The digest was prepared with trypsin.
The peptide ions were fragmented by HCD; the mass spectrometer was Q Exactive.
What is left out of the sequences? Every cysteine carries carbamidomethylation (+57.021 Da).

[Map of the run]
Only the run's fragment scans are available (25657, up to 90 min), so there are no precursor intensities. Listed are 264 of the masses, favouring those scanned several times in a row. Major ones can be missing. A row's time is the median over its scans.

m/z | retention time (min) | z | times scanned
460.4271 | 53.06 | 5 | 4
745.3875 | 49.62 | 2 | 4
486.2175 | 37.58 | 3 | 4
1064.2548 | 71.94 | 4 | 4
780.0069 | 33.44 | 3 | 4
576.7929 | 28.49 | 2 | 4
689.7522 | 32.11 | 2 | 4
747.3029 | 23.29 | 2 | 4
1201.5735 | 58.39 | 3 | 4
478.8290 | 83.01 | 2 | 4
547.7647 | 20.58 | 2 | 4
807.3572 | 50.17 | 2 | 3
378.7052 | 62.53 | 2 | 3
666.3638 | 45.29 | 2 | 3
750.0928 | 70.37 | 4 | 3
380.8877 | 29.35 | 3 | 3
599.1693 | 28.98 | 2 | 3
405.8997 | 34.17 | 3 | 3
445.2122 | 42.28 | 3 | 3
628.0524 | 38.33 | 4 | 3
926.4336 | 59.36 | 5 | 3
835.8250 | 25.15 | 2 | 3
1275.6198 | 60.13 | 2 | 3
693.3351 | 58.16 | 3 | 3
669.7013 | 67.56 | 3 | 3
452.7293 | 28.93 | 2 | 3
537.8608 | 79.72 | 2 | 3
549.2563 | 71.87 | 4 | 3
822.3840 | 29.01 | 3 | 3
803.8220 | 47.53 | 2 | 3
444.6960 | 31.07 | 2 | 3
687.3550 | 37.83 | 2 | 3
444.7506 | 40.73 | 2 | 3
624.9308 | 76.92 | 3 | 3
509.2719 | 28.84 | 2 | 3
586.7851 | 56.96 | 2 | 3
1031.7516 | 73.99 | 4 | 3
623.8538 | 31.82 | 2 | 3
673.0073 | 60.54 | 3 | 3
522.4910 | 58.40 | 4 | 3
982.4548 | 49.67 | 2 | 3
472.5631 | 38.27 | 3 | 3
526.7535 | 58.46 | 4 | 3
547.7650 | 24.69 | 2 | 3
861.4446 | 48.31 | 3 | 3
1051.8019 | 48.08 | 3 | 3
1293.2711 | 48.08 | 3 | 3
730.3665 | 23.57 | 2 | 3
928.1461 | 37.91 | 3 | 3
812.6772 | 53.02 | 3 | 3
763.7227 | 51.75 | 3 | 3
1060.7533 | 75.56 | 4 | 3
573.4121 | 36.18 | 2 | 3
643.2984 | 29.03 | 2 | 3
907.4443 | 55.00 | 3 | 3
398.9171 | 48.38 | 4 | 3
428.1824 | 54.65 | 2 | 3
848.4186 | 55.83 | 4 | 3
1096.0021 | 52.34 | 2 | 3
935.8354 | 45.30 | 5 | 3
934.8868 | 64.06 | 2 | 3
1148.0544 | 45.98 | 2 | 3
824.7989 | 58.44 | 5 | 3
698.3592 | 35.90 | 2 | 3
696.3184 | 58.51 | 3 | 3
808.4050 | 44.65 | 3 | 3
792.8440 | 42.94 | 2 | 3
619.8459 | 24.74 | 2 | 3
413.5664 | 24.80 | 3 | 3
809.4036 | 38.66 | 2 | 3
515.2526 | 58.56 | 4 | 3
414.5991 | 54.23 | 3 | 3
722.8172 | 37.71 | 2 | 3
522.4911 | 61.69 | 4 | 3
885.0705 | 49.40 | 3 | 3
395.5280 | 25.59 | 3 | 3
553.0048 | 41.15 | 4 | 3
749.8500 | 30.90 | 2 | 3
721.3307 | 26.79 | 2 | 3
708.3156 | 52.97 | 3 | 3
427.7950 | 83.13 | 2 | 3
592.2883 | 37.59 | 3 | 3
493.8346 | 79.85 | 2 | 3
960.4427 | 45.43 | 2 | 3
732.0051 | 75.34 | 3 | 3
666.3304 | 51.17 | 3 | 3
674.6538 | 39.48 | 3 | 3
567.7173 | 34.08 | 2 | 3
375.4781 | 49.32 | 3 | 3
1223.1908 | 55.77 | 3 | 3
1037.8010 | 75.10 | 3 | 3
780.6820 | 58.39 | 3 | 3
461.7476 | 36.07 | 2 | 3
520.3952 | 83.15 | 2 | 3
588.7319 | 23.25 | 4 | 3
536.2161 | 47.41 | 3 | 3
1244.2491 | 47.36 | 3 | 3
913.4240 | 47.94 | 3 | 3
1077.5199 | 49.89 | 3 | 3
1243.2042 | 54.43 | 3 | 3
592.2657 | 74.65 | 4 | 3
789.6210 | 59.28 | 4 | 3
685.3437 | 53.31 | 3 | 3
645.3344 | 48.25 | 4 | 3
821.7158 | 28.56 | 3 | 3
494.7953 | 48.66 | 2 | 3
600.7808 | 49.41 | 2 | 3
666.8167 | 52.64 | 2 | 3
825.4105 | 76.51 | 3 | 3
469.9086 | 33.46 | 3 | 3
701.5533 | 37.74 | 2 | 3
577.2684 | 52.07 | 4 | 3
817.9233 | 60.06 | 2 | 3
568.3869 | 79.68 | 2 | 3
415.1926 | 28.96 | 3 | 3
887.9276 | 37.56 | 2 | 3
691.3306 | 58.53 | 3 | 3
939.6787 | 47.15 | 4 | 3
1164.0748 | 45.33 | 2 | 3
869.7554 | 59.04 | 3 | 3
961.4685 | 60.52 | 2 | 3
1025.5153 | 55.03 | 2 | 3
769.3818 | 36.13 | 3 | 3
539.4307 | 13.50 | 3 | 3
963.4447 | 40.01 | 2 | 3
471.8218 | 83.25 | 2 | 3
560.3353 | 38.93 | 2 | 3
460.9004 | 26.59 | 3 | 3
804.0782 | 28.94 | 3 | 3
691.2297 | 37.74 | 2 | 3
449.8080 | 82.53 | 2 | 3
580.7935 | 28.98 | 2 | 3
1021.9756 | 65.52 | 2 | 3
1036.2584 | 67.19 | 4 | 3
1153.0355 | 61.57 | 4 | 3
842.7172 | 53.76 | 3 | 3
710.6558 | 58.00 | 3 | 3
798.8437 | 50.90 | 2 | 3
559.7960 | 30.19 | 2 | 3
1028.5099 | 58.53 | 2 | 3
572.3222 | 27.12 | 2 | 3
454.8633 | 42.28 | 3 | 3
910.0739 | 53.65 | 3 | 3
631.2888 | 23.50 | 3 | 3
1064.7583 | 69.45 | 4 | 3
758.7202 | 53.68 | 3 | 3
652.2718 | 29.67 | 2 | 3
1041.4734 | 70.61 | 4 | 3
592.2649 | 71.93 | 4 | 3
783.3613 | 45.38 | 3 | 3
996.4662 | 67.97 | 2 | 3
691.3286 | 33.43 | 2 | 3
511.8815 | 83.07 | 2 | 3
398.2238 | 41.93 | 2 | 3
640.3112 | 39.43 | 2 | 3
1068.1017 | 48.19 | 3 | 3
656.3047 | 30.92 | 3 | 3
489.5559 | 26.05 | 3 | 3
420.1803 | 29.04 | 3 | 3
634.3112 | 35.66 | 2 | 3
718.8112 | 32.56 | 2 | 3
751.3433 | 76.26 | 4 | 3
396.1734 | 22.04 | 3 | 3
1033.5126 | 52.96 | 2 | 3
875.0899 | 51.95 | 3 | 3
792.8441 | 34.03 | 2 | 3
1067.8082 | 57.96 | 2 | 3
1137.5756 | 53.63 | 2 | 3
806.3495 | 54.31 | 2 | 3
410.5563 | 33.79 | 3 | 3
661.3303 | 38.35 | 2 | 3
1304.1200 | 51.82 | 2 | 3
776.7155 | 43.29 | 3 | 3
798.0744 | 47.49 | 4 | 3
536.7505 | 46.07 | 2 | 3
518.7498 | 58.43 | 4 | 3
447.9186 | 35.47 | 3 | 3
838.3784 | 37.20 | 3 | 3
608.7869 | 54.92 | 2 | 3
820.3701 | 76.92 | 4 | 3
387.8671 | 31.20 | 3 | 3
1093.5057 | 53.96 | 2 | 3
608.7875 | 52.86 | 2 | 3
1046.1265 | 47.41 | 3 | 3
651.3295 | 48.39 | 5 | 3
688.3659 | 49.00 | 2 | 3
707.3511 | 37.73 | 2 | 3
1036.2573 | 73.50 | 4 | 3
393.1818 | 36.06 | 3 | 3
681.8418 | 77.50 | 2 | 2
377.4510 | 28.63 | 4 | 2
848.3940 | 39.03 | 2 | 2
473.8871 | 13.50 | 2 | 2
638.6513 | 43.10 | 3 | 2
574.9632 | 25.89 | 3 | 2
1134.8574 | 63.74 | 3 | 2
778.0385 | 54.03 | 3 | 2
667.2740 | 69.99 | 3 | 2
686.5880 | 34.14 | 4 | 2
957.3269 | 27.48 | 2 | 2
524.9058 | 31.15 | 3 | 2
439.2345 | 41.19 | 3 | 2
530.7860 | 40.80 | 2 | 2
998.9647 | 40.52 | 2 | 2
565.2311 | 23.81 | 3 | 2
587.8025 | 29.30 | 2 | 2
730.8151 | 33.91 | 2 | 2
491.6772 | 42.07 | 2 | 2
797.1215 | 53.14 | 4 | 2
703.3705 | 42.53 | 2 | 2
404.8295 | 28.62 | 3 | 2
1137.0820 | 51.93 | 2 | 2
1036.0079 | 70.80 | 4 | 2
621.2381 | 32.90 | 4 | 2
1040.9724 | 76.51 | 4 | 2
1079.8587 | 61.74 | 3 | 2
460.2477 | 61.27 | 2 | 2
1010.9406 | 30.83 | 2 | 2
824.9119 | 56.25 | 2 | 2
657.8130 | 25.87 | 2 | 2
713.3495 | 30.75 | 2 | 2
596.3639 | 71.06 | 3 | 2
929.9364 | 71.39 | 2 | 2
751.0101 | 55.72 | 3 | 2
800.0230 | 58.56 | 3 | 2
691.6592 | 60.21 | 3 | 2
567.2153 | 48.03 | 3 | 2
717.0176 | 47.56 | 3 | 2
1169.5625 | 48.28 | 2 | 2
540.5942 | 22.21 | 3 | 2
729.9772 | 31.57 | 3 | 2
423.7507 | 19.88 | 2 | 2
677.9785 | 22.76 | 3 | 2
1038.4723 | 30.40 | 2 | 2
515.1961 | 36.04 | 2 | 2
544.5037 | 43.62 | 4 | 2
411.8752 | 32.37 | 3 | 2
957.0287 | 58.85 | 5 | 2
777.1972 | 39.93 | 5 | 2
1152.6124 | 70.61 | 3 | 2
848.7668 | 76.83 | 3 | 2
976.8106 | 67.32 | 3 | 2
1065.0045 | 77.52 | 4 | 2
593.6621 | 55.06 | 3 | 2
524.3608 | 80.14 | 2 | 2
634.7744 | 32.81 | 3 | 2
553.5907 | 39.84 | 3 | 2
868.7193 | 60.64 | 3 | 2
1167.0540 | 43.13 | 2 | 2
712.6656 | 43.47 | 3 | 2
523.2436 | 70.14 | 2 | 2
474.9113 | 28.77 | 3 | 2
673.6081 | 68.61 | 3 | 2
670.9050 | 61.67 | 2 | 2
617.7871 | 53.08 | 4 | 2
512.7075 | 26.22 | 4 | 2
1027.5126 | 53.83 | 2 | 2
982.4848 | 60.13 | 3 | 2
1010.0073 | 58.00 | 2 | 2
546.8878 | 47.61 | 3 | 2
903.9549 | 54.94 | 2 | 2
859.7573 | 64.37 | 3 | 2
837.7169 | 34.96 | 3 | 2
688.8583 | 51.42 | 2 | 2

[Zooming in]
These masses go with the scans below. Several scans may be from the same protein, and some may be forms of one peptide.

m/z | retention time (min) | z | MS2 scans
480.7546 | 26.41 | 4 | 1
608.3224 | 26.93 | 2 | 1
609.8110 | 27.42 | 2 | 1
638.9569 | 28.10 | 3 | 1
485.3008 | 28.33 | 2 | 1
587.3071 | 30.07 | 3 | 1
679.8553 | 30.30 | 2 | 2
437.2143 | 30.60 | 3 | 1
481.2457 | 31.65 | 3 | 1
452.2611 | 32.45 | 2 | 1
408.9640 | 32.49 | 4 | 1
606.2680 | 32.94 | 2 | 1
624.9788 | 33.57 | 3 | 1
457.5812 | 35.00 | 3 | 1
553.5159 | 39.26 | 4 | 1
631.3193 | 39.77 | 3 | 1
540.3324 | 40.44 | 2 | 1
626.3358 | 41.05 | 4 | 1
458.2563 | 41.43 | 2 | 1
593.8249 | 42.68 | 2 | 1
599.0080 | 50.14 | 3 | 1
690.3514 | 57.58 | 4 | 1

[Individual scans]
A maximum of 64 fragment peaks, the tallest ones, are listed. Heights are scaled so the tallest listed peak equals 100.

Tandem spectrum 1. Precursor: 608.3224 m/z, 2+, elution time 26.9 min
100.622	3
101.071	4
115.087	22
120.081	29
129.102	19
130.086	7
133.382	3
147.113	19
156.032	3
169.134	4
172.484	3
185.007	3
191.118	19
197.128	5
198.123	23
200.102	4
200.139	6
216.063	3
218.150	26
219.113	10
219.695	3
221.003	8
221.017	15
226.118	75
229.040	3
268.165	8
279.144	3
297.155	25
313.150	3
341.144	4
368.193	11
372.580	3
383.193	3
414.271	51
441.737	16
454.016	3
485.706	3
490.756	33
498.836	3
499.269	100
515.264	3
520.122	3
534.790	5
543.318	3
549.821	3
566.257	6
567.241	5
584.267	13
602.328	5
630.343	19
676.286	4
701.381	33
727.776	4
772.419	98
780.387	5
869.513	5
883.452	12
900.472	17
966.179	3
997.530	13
Annotation: 147.113 = y1+ +K; 218.150 = y2+ +A; 414.271 = y4+ +PV; 543.318 = y5+ +E; 630.343 = y6+ +S; 701.381 = y7+ +A; 772.419 = y8+ +A; 900.472 = y9+ +Q; 997.530 = y10+ +P; 499.269 = y10++; 534.790 = y11++ +A; 219.113 = b2+ +FA; 515.264 = b5+ +PQA; 129.102 = y1-H2O+; 130.086 = y1-NH3+; 200.139 = y2-H2O+; 883.452 = y9-NH3+; 441.737 = y9-H2O++; 490.756 = y10-NH3++; 191.118 = a2+; 169.134 = int(PV-CO); 197.128 = int(PV); 198.123 = int(PQ-CO); 200.102 = int(QA); 226.118 = int(PQ); 268.165 = int(PVA); 297.155 = int(APQ); 368.193 = int(APQA); 584.267 = int(PQAASE); 101.071 = immonium Q; 120.081 = immonium F
Assignment: FAPQAASEPVAK
Assignment confidence: very strong

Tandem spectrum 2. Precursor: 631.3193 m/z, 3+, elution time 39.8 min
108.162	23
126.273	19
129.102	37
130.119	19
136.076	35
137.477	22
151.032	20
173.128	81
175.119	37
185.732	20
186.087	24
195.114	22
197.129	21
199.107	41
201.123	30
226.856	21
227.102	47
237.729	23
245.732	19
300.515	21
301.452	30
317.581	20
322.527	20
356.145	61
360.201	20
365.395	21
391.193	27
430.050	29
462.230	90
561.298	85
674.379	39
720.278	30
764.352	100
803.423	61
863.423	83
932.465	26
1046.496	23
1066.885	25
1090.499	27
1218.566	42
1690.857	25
Annotation: 175.119 = y1+ +R; 391.193 = y3+ +SE; 462.230 = y4+ +A; 561.298 = y5+ +V; 674.379 = y6+ +I; 803.423 = y7+ +E; 932.465 = y8+ +E; 764.352 = b6+; 863.423 = b7+ +V; 1218.566 = b10+ +PEE; 173.128 = int(VT-CO); 197.129 = int(VP); 199.107 = int(PE-CO); 201.123 = int(VT); 227.102 = int(PE); 356.145 = int(PEE); 136.076 = immonium Y
Assignment: YVTRDEVPEEIVASER
Assignment confidence: very strong

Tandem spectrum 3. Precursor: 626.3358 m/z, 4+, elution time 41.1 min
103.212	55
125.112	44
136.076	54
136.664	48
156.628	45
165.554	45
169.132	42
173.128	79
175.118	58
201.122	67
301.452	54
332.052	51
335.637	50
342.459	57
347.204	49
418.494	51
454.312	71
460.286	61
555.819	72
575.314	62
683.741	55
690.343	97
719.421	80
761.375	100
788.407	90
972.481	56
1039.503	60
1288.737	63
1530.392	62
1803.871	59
Annotation: 175.118 = y1+ +R; 347.204 = y3+ +AT; 460.286 = y4+ +I; 575.314 = y5+ +D; 690.343 = y6+ +D; 761.375 = y7+ +A; 454.312 = b4+
Assignment: RVVVTKDETVIVDGAGTADDIATR with an M+1 precursor
Assignment confidence: strong

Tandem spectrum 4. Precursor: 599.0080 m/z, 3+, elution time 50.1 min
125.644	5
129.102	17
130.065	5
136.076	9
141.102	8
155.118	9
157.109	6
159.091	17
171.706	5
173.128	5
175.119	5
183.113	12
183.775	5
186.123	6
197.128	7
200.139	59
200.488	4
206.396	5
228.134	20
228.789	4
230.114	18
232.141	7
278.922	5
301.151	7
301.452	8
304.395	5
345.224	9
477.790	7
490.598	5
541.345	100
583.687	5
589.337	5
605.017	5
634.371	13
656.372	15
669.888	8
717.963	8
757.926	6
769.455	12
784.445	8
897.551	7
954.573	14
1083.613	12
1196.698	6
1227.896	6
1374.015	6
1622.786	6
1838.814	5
Annotation: 175.119 = y1+ +R; 232.141 = y2+ +G; 345.224 = y3+ +I; 541.345 = y5+ +PV; 656.372 = y6+ +D; 769.455 = y7+ +L; 897.551 = y8+ +K; 954.573 = y9+ +G; 477.790 = y9++; 1083.613 = y10+ +E; 1196.698 = y11+ +L; 634.371 = y12++ +A; 669.888 = y13++ +A; 784.445 = y15++ +TQ; 228.134 = b2+ +NL; 157.109 = y1-H2O+; 200.139 = a2+; 186.123 = int(GK); 197.128 = int(PV); 230.114 = int(TQ); 301.151 = int(TQA)
Assignment: NLTQAALEGKLDPVIGR
Assignment confidence: very strong

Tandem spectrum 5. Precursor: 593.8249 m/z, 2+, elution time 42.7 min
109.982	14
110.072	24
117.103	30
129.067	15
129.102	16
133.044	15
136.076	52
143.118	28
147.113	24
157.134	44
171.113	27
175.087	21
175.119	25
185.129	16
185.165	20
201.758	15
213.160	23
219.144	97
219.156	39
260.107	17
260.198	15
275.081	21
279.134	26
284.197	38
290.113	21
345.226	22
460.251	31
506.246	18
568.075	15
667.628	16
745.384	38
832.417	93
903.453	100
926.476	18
Annotation: 175.119 = y1+ +R; 460.251 = y4+ +LGD; 745.384 = y7+ +GVE; 832.417 = y8+ +S; 903.453 = y9+ +A; 171.113 = b2+ +GL; 284.197 = b3+ +I; 143.118 = a2+
Assignment: GLIASGVELGDR
Assignment confidence: very strong

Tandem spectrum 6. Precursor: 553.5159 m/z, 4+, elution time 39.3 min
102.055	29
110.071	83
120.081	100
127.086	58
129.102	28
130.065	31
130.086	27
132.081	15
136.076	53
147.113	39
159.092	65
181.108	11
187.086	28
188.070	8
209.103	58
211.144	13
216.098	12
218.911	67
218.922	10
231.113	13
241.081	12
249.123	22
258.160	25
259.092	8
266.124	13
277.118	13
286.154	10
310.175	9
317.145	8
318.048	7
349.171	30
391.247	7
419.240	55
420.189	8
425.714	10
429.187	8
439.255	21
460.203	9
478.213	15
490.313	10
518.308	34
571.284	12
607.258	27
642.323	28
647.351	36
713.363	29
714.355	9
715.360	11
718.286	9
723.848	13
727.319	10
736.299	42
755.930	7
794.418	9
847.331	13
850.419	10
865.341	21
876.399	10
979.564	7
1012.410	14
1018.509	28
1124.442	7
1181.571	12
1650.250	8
Annotation: 147.113 = y1+ +K; 310.175 = y2+ +Y; 571.284 = y5+ +FGG; 642.323 = y6+ +A; 713.363 = y7+ +A; 850.419 = y8+ +H; 425.714 = y8++; 1018.509 = y10+ +PA; 1181.571 = y11+ +Y; 723.848 = y13++ +HQ; 286.154 = b2+ +VW; 129.102 = y1-H2O+; 130.086 = y1-NH3+; 258.160 = a2+; 317.145 = int(TNT); 429.187 = int(YHQ); 110.071 = immonium H; 120.081 = immonium F; 136.076 = immonium Y; 159.092 = immonium W
Assignment: VWTNTYHQYPAHAAFGGYK
Assignment confidence: very strong
Probable second peptide in the scan: HAPLVEFEEEESDK, charge 3, m/z 553.59; its peaks: 209.103 = b2+; 349.171 = y3+; 419.240 = b4+; 478.213 = y4+; 518.308 = b5+; 607.258 = y5+; 647.351 = b6+; 736.299 = y6+; 794.418 = b7+; 865.341 = y7+; 1012.410 = y8+

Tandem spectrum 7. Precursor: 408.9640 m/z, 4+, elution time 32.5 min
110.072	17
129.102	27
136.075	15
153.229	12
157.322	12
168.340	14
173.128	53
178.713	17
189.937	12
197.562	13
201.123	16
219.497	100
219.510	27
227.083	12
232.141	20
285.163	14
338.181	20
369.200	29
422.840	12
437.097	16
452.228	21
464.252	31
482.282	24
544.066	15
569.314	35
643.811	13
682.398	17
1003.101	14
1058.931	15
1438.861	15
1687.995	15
Annotation: 232.141 = y2+ +GR; 369.200 = y3+ +H; 482.282 = y4+ +L; 569.314 = y5+ +S; 285.163 = y5++; 682.398 = y6+ +L; 464.252 = b4+; 338.181 = int(SLH); 110.072 = immonium H; 136.075 = immonium Y
Assignment: KYTAVDGSELSLHGR
Assignment confidence: strong

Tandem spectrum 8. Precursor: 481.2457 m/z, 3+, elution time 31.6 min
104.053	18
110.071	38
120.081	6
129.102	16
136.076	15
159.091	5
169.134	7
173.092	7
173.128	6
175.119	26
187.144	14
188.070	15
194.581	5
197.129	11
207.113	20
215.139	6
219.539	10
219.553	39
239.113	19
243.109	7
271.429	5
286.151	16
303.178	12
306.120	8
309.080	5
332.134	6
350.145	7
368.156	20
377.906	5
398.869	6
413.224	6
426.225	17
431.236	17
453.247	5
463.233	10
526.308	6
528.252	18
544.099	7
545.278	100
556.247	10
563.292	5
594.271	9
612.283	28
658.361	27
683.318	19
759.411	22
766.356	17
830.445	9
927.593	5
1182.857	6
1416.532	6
Annotation: 175.119 = y1+ +R; 303.178 = y2+ +Q; 431.236 = y3+ +Q; 545.278 = y4+ +N; 658.361 = y5+ +I; 759.411 = y6+ +T; 830.445 = y7+ +A; 239.113 = b2+ +HT; 368.156 = b3+ +E; 612.283 = b5+ +IM; 683.318 = b6+ +A; 286.151 = y2-NH3+; 413.224 = y3-H2O+; 528.252 = y4-NH3+; 350.145 = b3-H2O+; 463.233 = b4-H2O+; 594.271 = b5-H2O+; 766.356 = b7-H2O+; 173.092 = int(AT); 187.144 = int(TI-CO); 197.129 = int(TI-H2O); 215.139 = int(TI); 243.109 = int(NQ); 104.053 = immonium M; 110.071 = immonium H
Assignment: HTEIMATINQQR
Assignment confidence: very strong

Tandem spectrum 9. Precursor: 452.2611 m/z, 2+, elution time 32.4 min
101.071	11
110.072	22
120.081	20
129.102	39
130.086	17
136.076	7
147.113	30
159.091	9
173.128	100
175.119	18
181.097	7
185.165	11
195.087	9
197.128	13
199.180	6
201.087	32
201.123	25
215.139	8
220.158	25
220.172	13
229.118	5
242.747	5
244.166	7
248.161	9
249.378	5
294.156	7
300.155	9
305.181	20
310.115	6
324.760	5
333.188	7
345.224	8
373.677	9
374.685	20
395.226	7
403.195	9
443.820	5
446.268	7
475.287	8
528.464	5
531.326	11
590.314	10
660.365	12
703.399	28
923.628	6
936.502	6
Annotation: 147.113 = y1+ +K; 305.181 = y3+ +SA; 475.287 = y5+ +AV; 590.314 = y6+ +D; 703.399 = y7+ +L; 201.123 = b2+ +TV; 129.102 = y1-H2O+; 130.086 = y1-NH3+; 173.128 = a2+; 300.155 = int(LDA)
Assignment: TVLDAVSAK
Assignment confidence: very strong

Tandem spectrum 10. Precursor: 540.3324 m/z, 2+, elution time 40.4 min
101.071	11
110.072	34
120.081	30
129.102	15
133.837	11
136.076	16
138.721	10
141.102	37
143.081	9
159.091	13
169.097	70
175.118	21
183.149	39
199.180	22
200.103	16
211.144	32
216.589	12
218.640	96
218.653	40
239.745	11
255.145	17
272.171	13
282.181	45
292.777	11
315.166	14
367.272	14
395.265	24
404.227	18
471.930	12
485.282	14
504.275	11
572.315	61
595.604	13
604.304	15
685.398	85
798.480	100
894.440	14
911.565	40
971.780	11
Annotation: 175.118 = y1+ +R; 272.171 = y2+ +P; 485.282 = y4+ +NV; 572.315 = y5+ +S; 685.398 = y6+ +I; 798.480 = y7+ +I; 911.565 = y8+ +I; 169.097 = b2+ +AP; 282.181 = b3+ +I; 395.265 = b4+ +I; 255.145 = y2-NH3+; 141.102 = a2+; 367.272 = a4+; 183.149 = int(PI-CO); 211.144 = int(PI); 315.166 = int(ISN)
Assignment: APIIISNVPR
Assignment confidence: very strong

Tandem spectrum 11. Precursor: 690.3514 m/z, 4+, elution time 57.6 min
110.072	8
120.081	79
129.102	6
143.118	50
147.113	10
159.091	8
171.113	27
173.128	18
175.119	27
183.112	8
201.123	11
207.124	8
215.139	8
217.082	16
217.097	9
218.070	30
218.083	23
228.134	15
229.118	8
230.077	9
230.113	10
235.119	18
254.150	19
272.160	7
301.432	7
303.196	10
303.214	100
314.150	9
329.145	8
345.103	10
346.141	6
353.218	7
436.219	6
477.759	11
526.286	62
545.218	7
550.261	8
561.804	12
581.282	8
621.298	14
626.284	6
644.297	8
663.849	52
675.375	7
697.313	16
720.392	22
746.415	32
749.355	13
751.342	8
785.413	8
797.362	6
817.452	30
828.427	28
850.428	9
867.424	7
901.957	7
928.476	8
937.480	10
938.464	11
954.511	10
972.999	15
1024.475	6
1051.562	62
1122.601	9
Annotation: 175.119 = y1+ +R; 303.214 = y2+ +K; 675.375 = y6+; 746.415 = y7+ +A; 817.452 = y8+ +A; 954.511 = y9+ +H; 477.759 = y9++; 1051.562 = y10+ +P; 526.286 = y10++; 1122.601 = y11+ +A; 561.804 = y11++; 663.849 = y13++ +GF; 720.392 = y14++ +L; 828.427 = y16++ +SE; 901.957 = y17++ +F; 937.480 = y18++ +A; 972.999 = y19++ +A; 171.113 = b2+ +GL; 272.160 = b3+ +T; 928.476 = y18-H2O++; 254.150 = b3-H2O+; 353.218 = b4-H2O+; 697.313 = b7-H2O+; 797.362 = b8-NH3+; 867.424 = b9-H2O+; 938.464 = b10-H2O+; 143.118 = a2+; 173.128 = int(TV-CO); 183.112 = int(TV-H2O); 201.123 = int(TV); 207.124 = int(PH-CO); 215.139 = int(LT); 217.082 = int(SE); 230.077 = int(DN); 235.119 = int(PH); 329.145 = int(DNV); 345.103 = int(DDN); 110.072 = immonium H; 120.081 = immonium F
Assignment: GLTVDDNVAAFSELGFAPHAAGLSDKR
Assignment confidence: very strong

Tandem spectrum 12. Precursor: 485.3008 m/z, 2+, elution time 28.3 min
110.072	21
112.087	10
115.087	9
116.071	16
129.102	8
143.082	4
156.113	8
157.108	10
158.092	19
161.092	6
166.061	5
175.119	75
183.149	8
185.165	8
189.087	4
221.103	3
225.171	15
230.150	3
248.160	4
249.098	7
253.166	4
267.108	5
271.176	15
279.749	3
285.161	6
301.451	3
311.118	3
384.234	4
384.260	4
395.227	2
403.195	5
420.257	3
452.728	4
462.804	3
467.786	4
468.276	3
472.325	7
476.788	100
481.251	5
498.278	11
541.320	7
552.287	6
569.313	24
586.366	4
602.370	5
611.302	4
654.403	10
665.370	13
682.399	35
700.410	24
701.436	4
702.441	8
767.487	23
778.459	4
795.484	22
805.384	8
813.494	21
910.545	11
Annotation: 175.119 = y1+ +R; 472.325 = y4+ +ALL; 586.366 = y5+ +N; 700.410 = y6+ +N; 813.494 = y7+ +I; 384.234 = b3+ +RIN; 498.278 = b4+ +N; 569.313 = b5+ +A; 285.161 = b5++; 682.399 = b6+ +L; 795.484 = b7+ +L; 157.108 = y1-H2O+; 158.092 = y1-NH3+; 271.176 = y2-NH3+; 384.260 = y3-NH3+; 253.166 = b2-NH3+; 481.251 = b4-NH3+; 552.287 = b5-NH3+; 665.370 = b6-NH3+; 778.459 = b7-NH3+; 541.320 = a5+; 654.403 = a6+; 767.487 = a7+; 476.788 = prec-NH3++; 112.087 = immonium R-NH3
Assignment: RINNALLR
Assignment confidence: very strong

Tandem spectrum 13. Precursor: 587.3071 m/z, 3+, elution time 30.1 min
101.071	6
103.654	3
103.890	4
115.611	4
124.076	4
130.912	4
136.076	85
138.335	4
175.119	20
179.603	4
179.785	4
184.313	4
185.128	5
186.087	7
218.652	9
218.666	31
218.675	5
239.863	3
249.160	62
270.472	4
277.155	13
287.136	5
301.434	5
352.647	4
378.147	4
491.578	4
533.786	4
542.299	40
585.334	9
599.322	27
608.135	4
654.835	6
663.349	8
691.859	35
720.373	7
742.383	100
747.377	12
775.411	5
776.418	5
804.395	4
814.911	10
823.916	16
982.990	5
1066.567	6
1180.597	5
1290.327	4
Annotation: 175.119 = y1+ +R; 585.334 = y5+; 542.299 = y10++; 599.322 = y11++ +N; 663.349 = y12++ +Q; 691.859 = y13++ +G; 742.383 = y14++ +T; 823.916 = y15++ +Y; 277.155 = b2+ +LY; 287.136 = y2-NH3+; 1066.567 = y10-NH3+; 533.786 = y10-NH3++; 1180.597 = y11-NH3+; 654.835 = y12-NH3++; 814.911 = y15-H2O++; 720.373 = b14-NH3++; 249.160 = a2+; 185.128 = int(LA); 186.087 = int(GQ); 101.071 = immonium Q; 136.076 = immonium Y
Assignment: LYTGQNPASSRPLAER
Assignment confidence: very strong

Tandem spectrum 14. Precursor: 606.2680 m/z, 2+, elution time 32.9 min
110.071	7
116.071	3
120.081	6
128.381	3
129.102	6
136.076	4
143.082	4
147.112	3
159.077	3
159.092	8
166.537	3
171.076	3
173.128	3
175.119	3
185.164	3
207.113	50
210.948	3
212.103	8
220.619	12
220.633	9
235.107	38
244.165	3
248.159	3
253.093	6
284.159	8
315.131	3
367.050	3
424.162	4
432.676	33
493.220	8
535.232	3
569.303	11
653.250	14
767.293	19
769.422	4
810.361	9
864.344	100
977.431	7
Annotation: 175.119 = y1+ +R; 493.220 = y4+ +GTC; 653.250 = y5+ +C; 767.293 = y6+ +N; 864.344 = y7+ +P; 432.676 = y7++; 977.431 = y8+ +I; 235.107 = b2+ +SF; 424.162 = y7-NH3++; 207.113 = a2+; 159.077 = int(GT); 212.103 = int(PN); 120.081 = immonium F
Assignment: SFIPNCGTCR
Assignment confidence: very strong

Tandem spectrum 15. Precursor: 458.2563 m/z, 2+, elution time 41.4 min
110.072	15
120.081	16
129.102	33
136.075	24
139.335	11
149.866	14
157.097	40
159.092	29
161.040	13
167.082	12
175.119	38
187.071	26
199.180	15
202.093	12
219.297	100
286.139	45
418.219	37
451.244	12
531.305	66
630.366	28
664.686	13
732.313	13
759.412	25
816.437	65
Annotation: 175.119 = y1+ +R; 418.219 = y3+ +GW; 531.305 = y4+ +I; 630.366 = y5+ +V; 759.412 = y6+ +E; 816.437 = y7+ +G; 157.097 = b2+ +VG; 286.139 = b3+ +E; 129.102 = a2+; 187.071 = int(GE); 159.092 = immonium W
Assignment: VGEVIGWR
Assignment confidence: very strong

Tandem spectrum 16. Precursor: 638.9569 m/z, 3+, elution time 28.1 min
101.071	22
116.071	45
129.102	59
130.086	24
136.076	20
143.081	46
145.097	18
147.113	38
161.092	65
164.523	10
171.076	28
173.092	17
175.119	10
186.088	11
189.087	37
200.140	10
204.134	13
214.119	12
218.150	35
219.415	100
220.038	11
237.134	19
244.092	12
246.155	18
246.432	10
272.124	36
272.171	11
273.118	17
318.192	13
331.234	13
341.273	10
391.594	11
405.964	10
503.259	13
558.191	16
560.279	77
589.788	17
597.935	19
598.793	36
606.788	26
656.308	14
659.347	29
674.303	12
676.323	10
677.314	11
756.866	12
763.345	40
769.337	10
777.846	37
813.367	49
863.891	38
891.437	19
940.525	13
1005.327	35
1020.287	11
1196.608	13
Annotation: 147.113 = y1+ +K; 218.150 = y2+ +A; 331.234 = y3+ +L; 763.345 = y7+; 891.437 = y8+ +K; 598.793 = y11++ +GTF; 656.308 = y12++ +D; 777.846 = y14++ +NE; 813.367 = y15++ +A; 863.891 = y16++ +T; 189.087 = b2+ +ST; 129.102 = y1-H2O+; 130.086 = y1-NH3+; 200.140 = y2-H2O+; 589.788 = y11-H2O++; 769.337 = y14-NH3++; 171.076 = b2-H2O+; 272.124 = b3-H2O+; 161.092 = a2+
Assignment: STTANEDGTFKSDDDLAK
Assignment confidence: very strong

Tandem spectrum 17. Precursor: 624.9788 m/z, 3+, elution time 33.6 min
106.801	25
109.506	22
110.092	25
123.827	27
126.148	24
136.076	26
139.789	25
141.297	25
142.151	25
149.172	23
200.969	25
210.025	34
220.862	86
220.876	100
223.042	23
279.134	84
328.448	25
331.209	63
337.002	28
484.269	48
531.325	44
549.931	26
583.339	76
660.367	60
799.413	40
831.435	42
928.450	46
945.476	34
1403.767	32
Annotation: 331.209 = y3+ +GVR; 531.325 = y5+ +SI; 660.367 = y6+ +E; 831.435 = y8+ +GN; 945.476 = y9+ +N; 484.269 = b4+; 583.339 = b5+ +V; 799.413 = b7+ +TD; 928.450 = b8+ +E
Assignment: RPMVVTDENGNESIGVR
Assignment confidence: very strong

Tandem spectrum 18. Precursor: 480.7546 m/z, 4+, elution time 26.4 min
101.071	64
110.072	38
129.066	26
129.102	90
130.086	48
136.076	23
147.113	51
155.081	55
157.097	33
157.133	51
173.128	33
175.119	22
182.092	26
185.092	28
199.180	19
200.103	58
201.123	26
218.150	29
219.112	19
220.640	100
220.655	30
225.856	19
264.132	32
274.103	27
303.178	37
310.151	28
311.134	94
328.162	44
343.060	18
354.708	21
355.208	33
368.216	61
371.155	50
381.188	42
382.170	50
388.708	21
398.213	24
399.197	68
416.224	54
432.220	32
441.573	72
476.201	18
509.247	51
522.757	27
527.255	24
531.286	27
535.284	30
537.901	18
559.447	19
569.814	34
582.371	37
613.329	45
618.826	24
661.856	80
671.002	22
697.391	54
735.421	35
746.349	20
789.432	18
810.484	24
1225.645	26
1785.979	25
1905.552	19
Annotation: 147.113 = y1+ +K; 218.150 = y2+ +A; 355.208 = y3+ +H; 582.371 = y5+ +KV; 697.391 = y6+ +D; 810.484 = y7+ +I; 569.814 = y11++; 1225.645 = y12+ +S; 613.329 = y12++; 661.856 = y13++ +P; 441.573 = y13+++; 200.103 = b2+ +QA; 328.162 = b3+ +Q; 399.197 = b4+ +A; 527.255 = b5+ +Q; 129.102 = y1-H2O+; 130.086 = y1-NH3+; 201.123 = y2-NH3+; 182.092 = b2-H2O+; 310.151 = b3-H2O+; 311.134 = b3-NH3+; 381.188 = b4-H2O+; 382.170 = b4-NH3+; 509.247 = b5-H2O+; 101.071 = a1+; 157.097 = int(PS-CO); 185.092 = int(PS); 274.103 = int(SGE); 371.155 = int(PSGE); 110.072 = immonium H
Assignment: QAQAQAPSGEAAIDKVHAK
Assignment confidence: very strong

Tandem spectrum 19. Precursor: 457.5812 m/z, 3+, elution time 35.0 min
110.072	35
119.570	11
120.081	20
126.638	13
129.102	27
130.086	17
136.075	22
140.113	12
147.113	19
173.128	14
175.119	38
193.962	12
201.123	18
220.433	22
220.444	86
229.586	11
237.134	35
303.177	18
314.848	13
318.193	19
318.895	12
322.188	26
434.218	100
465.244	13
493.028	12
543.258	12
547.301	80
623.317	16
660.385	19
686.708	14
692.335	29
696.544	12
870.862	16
Annotation: 175.119 = y1+ +R; 303.177 = y2+ +Q; 434.218 = y3+ +M; 547.301 = y4+ +I; 660.385 = y5+ +L; 237.134 = b2+ +HV; 465.244 = b4+ +VE; 623.317 = b6+ +TG; 318.193 = b3-H2O+; 692.335 = b7-H2O+; 173.128 = int(SL-CO); 201.123 = int(SL); 110.072 = immonium H
Assignment: HVVETGSLIMQR with an M+1 precursor
Assignment confidence: very strong

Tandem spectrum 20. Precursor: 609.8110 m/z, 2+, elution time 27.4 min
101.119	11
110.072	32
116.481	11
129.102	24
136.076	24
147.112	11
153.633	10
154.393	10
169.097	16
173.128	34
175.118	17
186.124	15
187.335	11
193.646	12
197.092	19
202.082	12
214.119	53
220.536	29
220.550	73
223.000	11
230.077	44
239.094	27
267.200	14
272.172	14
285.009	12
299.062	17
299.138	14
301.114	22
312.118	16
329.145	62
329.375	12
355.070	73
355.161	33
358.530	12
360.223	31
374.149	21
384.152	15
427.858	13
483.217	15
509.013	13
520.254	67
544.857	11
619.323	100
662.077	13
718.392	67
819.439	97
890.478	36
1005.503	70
Annotation: 147.112 = y1+ +K; 360.223 = y4+ +GGV; 520.254 = y5+ +C; 619.323 = y6+ +V; 718.392 = y7+ +V; 819.439 = y8+ +T; 890.478 = y9+ +A; 1005.503 = y10+ +D; 214.119 = b2+ +VN; 329.145 = b3+ +D; 129.102 = y1-H2O+; 197.092 = b2-NH3+; 312.118 = b3-NH3+; 483.217 = b5-H2O+; 186.124 = a2+; 202.082 = int(ND-CO); 230.077 = int(ND); 301.114 = int(NDA); 374.149 = int(VCGG)
Assignment: VNDATVVCGGVK
Assignment confidence: very strong

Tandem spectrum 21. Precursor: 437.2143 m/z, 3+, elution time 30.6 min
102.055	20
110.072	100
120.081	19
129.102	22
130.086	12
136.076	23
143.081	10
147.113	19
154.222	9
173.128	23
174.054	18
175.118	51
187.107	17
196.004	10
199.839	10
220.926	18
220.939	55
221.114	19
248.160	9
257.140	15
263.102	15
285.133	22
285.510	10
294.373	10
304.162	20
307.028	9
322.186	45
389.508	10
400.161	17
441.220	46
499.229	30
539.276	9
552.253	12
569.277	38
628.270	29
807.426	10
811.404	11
Annotation: 175.118 = y1+ +R; 304.162 = y2+ +E; 441.220 = y3+ +H; 221.114 = y3++; 569.277 = y4+ +Q; 811.404 = y6+ +EL; 285.133 = b2+ +HF; 400.161 = b3+ +D; 499.229 = b4+ +V; 628.270 = b5+ +E; 552.253 = y4-NH3+; 257.140 = a2+; 263.102 = int(FD); 102.055 = immonium E; 110.072 = immonium H; 120.081 = immonium F
Assignment: HFDVELQHER
Assignment confidence: very strong

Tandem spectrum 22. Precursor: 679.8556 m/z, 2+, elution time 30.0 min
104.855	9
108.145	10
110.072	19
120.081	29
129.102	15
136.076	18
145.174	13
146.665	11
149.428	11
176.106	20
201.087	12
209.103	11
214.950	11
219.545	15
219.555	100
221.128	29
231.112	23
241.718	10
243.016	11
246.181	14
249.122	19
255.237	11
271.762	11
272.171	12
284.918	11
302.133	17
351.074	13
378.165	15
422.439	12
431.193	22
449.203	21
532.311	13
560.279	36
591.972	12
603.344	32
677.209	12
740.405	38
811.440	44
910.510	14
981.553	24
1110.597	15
Annotation: 246.181 = y2+ +VK; 532.311 = y5+ +ASQ; 603.344 = y6+ +A; 740.405 = y7+ +H; 811.440 = y8+ +A; 910.510 = y9+ +V; 981.553 = y10+ +A; 1110.597 = y11+ +E; 249.122 = b2+ +FT; 378.165 = b3+ +E; 449.203 = b4+ +A; 129.102 = y1-H2O+; 231.112 = b2-H2O+; 431.193 = b4-H2O+; 221.128 = a2+; 201.087 = int(EA); 209.103 = int(AH); 302.133 = int(TEA); 110.072 = immonium H; 120.081 = immonium F
Assignment: FTEAVAHAASQVK
Assignment confidence: very strong

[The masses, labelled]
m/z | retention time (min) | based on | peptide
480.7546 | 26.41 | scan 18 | QAQAQAPSGEAAIDKVHAK
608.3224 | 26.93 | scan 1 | FAPQAASEPVAK
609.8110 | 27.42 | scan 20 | VNDATVVCGGVK
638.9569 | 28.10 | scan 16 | STTANEDGTFKSDDDLAK
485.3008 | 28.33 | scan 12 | RINNALLR
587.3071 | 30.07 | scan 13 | LYTGQNPASSRPLAER
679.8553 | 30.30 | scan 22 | FTEAVAHAASQVK
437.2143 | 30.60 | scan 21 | HFDVELQHER
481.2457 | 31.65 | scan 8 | HTEIMATINQQR
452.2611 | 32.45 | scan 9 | TVLDAVSAK
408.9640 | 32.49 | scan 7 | KYTAVDGSELSLHGR
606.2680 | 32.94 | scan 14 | SFIPNCGTCR
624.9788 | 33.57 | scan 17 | RPMVVTDENGNESIGVR
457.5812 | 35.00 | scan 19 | HVVETGSLIMQR with an M+1 precursor
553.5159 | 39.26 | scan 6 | VWTNTYHQYPAHAAFGGYK
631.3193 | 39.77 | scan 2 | YVTRDEVPEEIVASER
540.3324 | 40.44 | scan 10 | APIIISNVPR
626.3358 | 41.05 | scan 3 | RVVVTKDETVIVDGAGTADDIATR with an M+1 precursor
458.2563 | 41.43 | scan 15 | VGEVIGWR
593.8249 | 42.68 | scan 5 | GLIASGVELGDR
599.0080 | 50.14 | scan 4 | NLTQAALEGKLDPVIGR
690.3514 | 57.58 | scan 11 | GLTVDDNVAAFSELGFAPHAAGLSDKR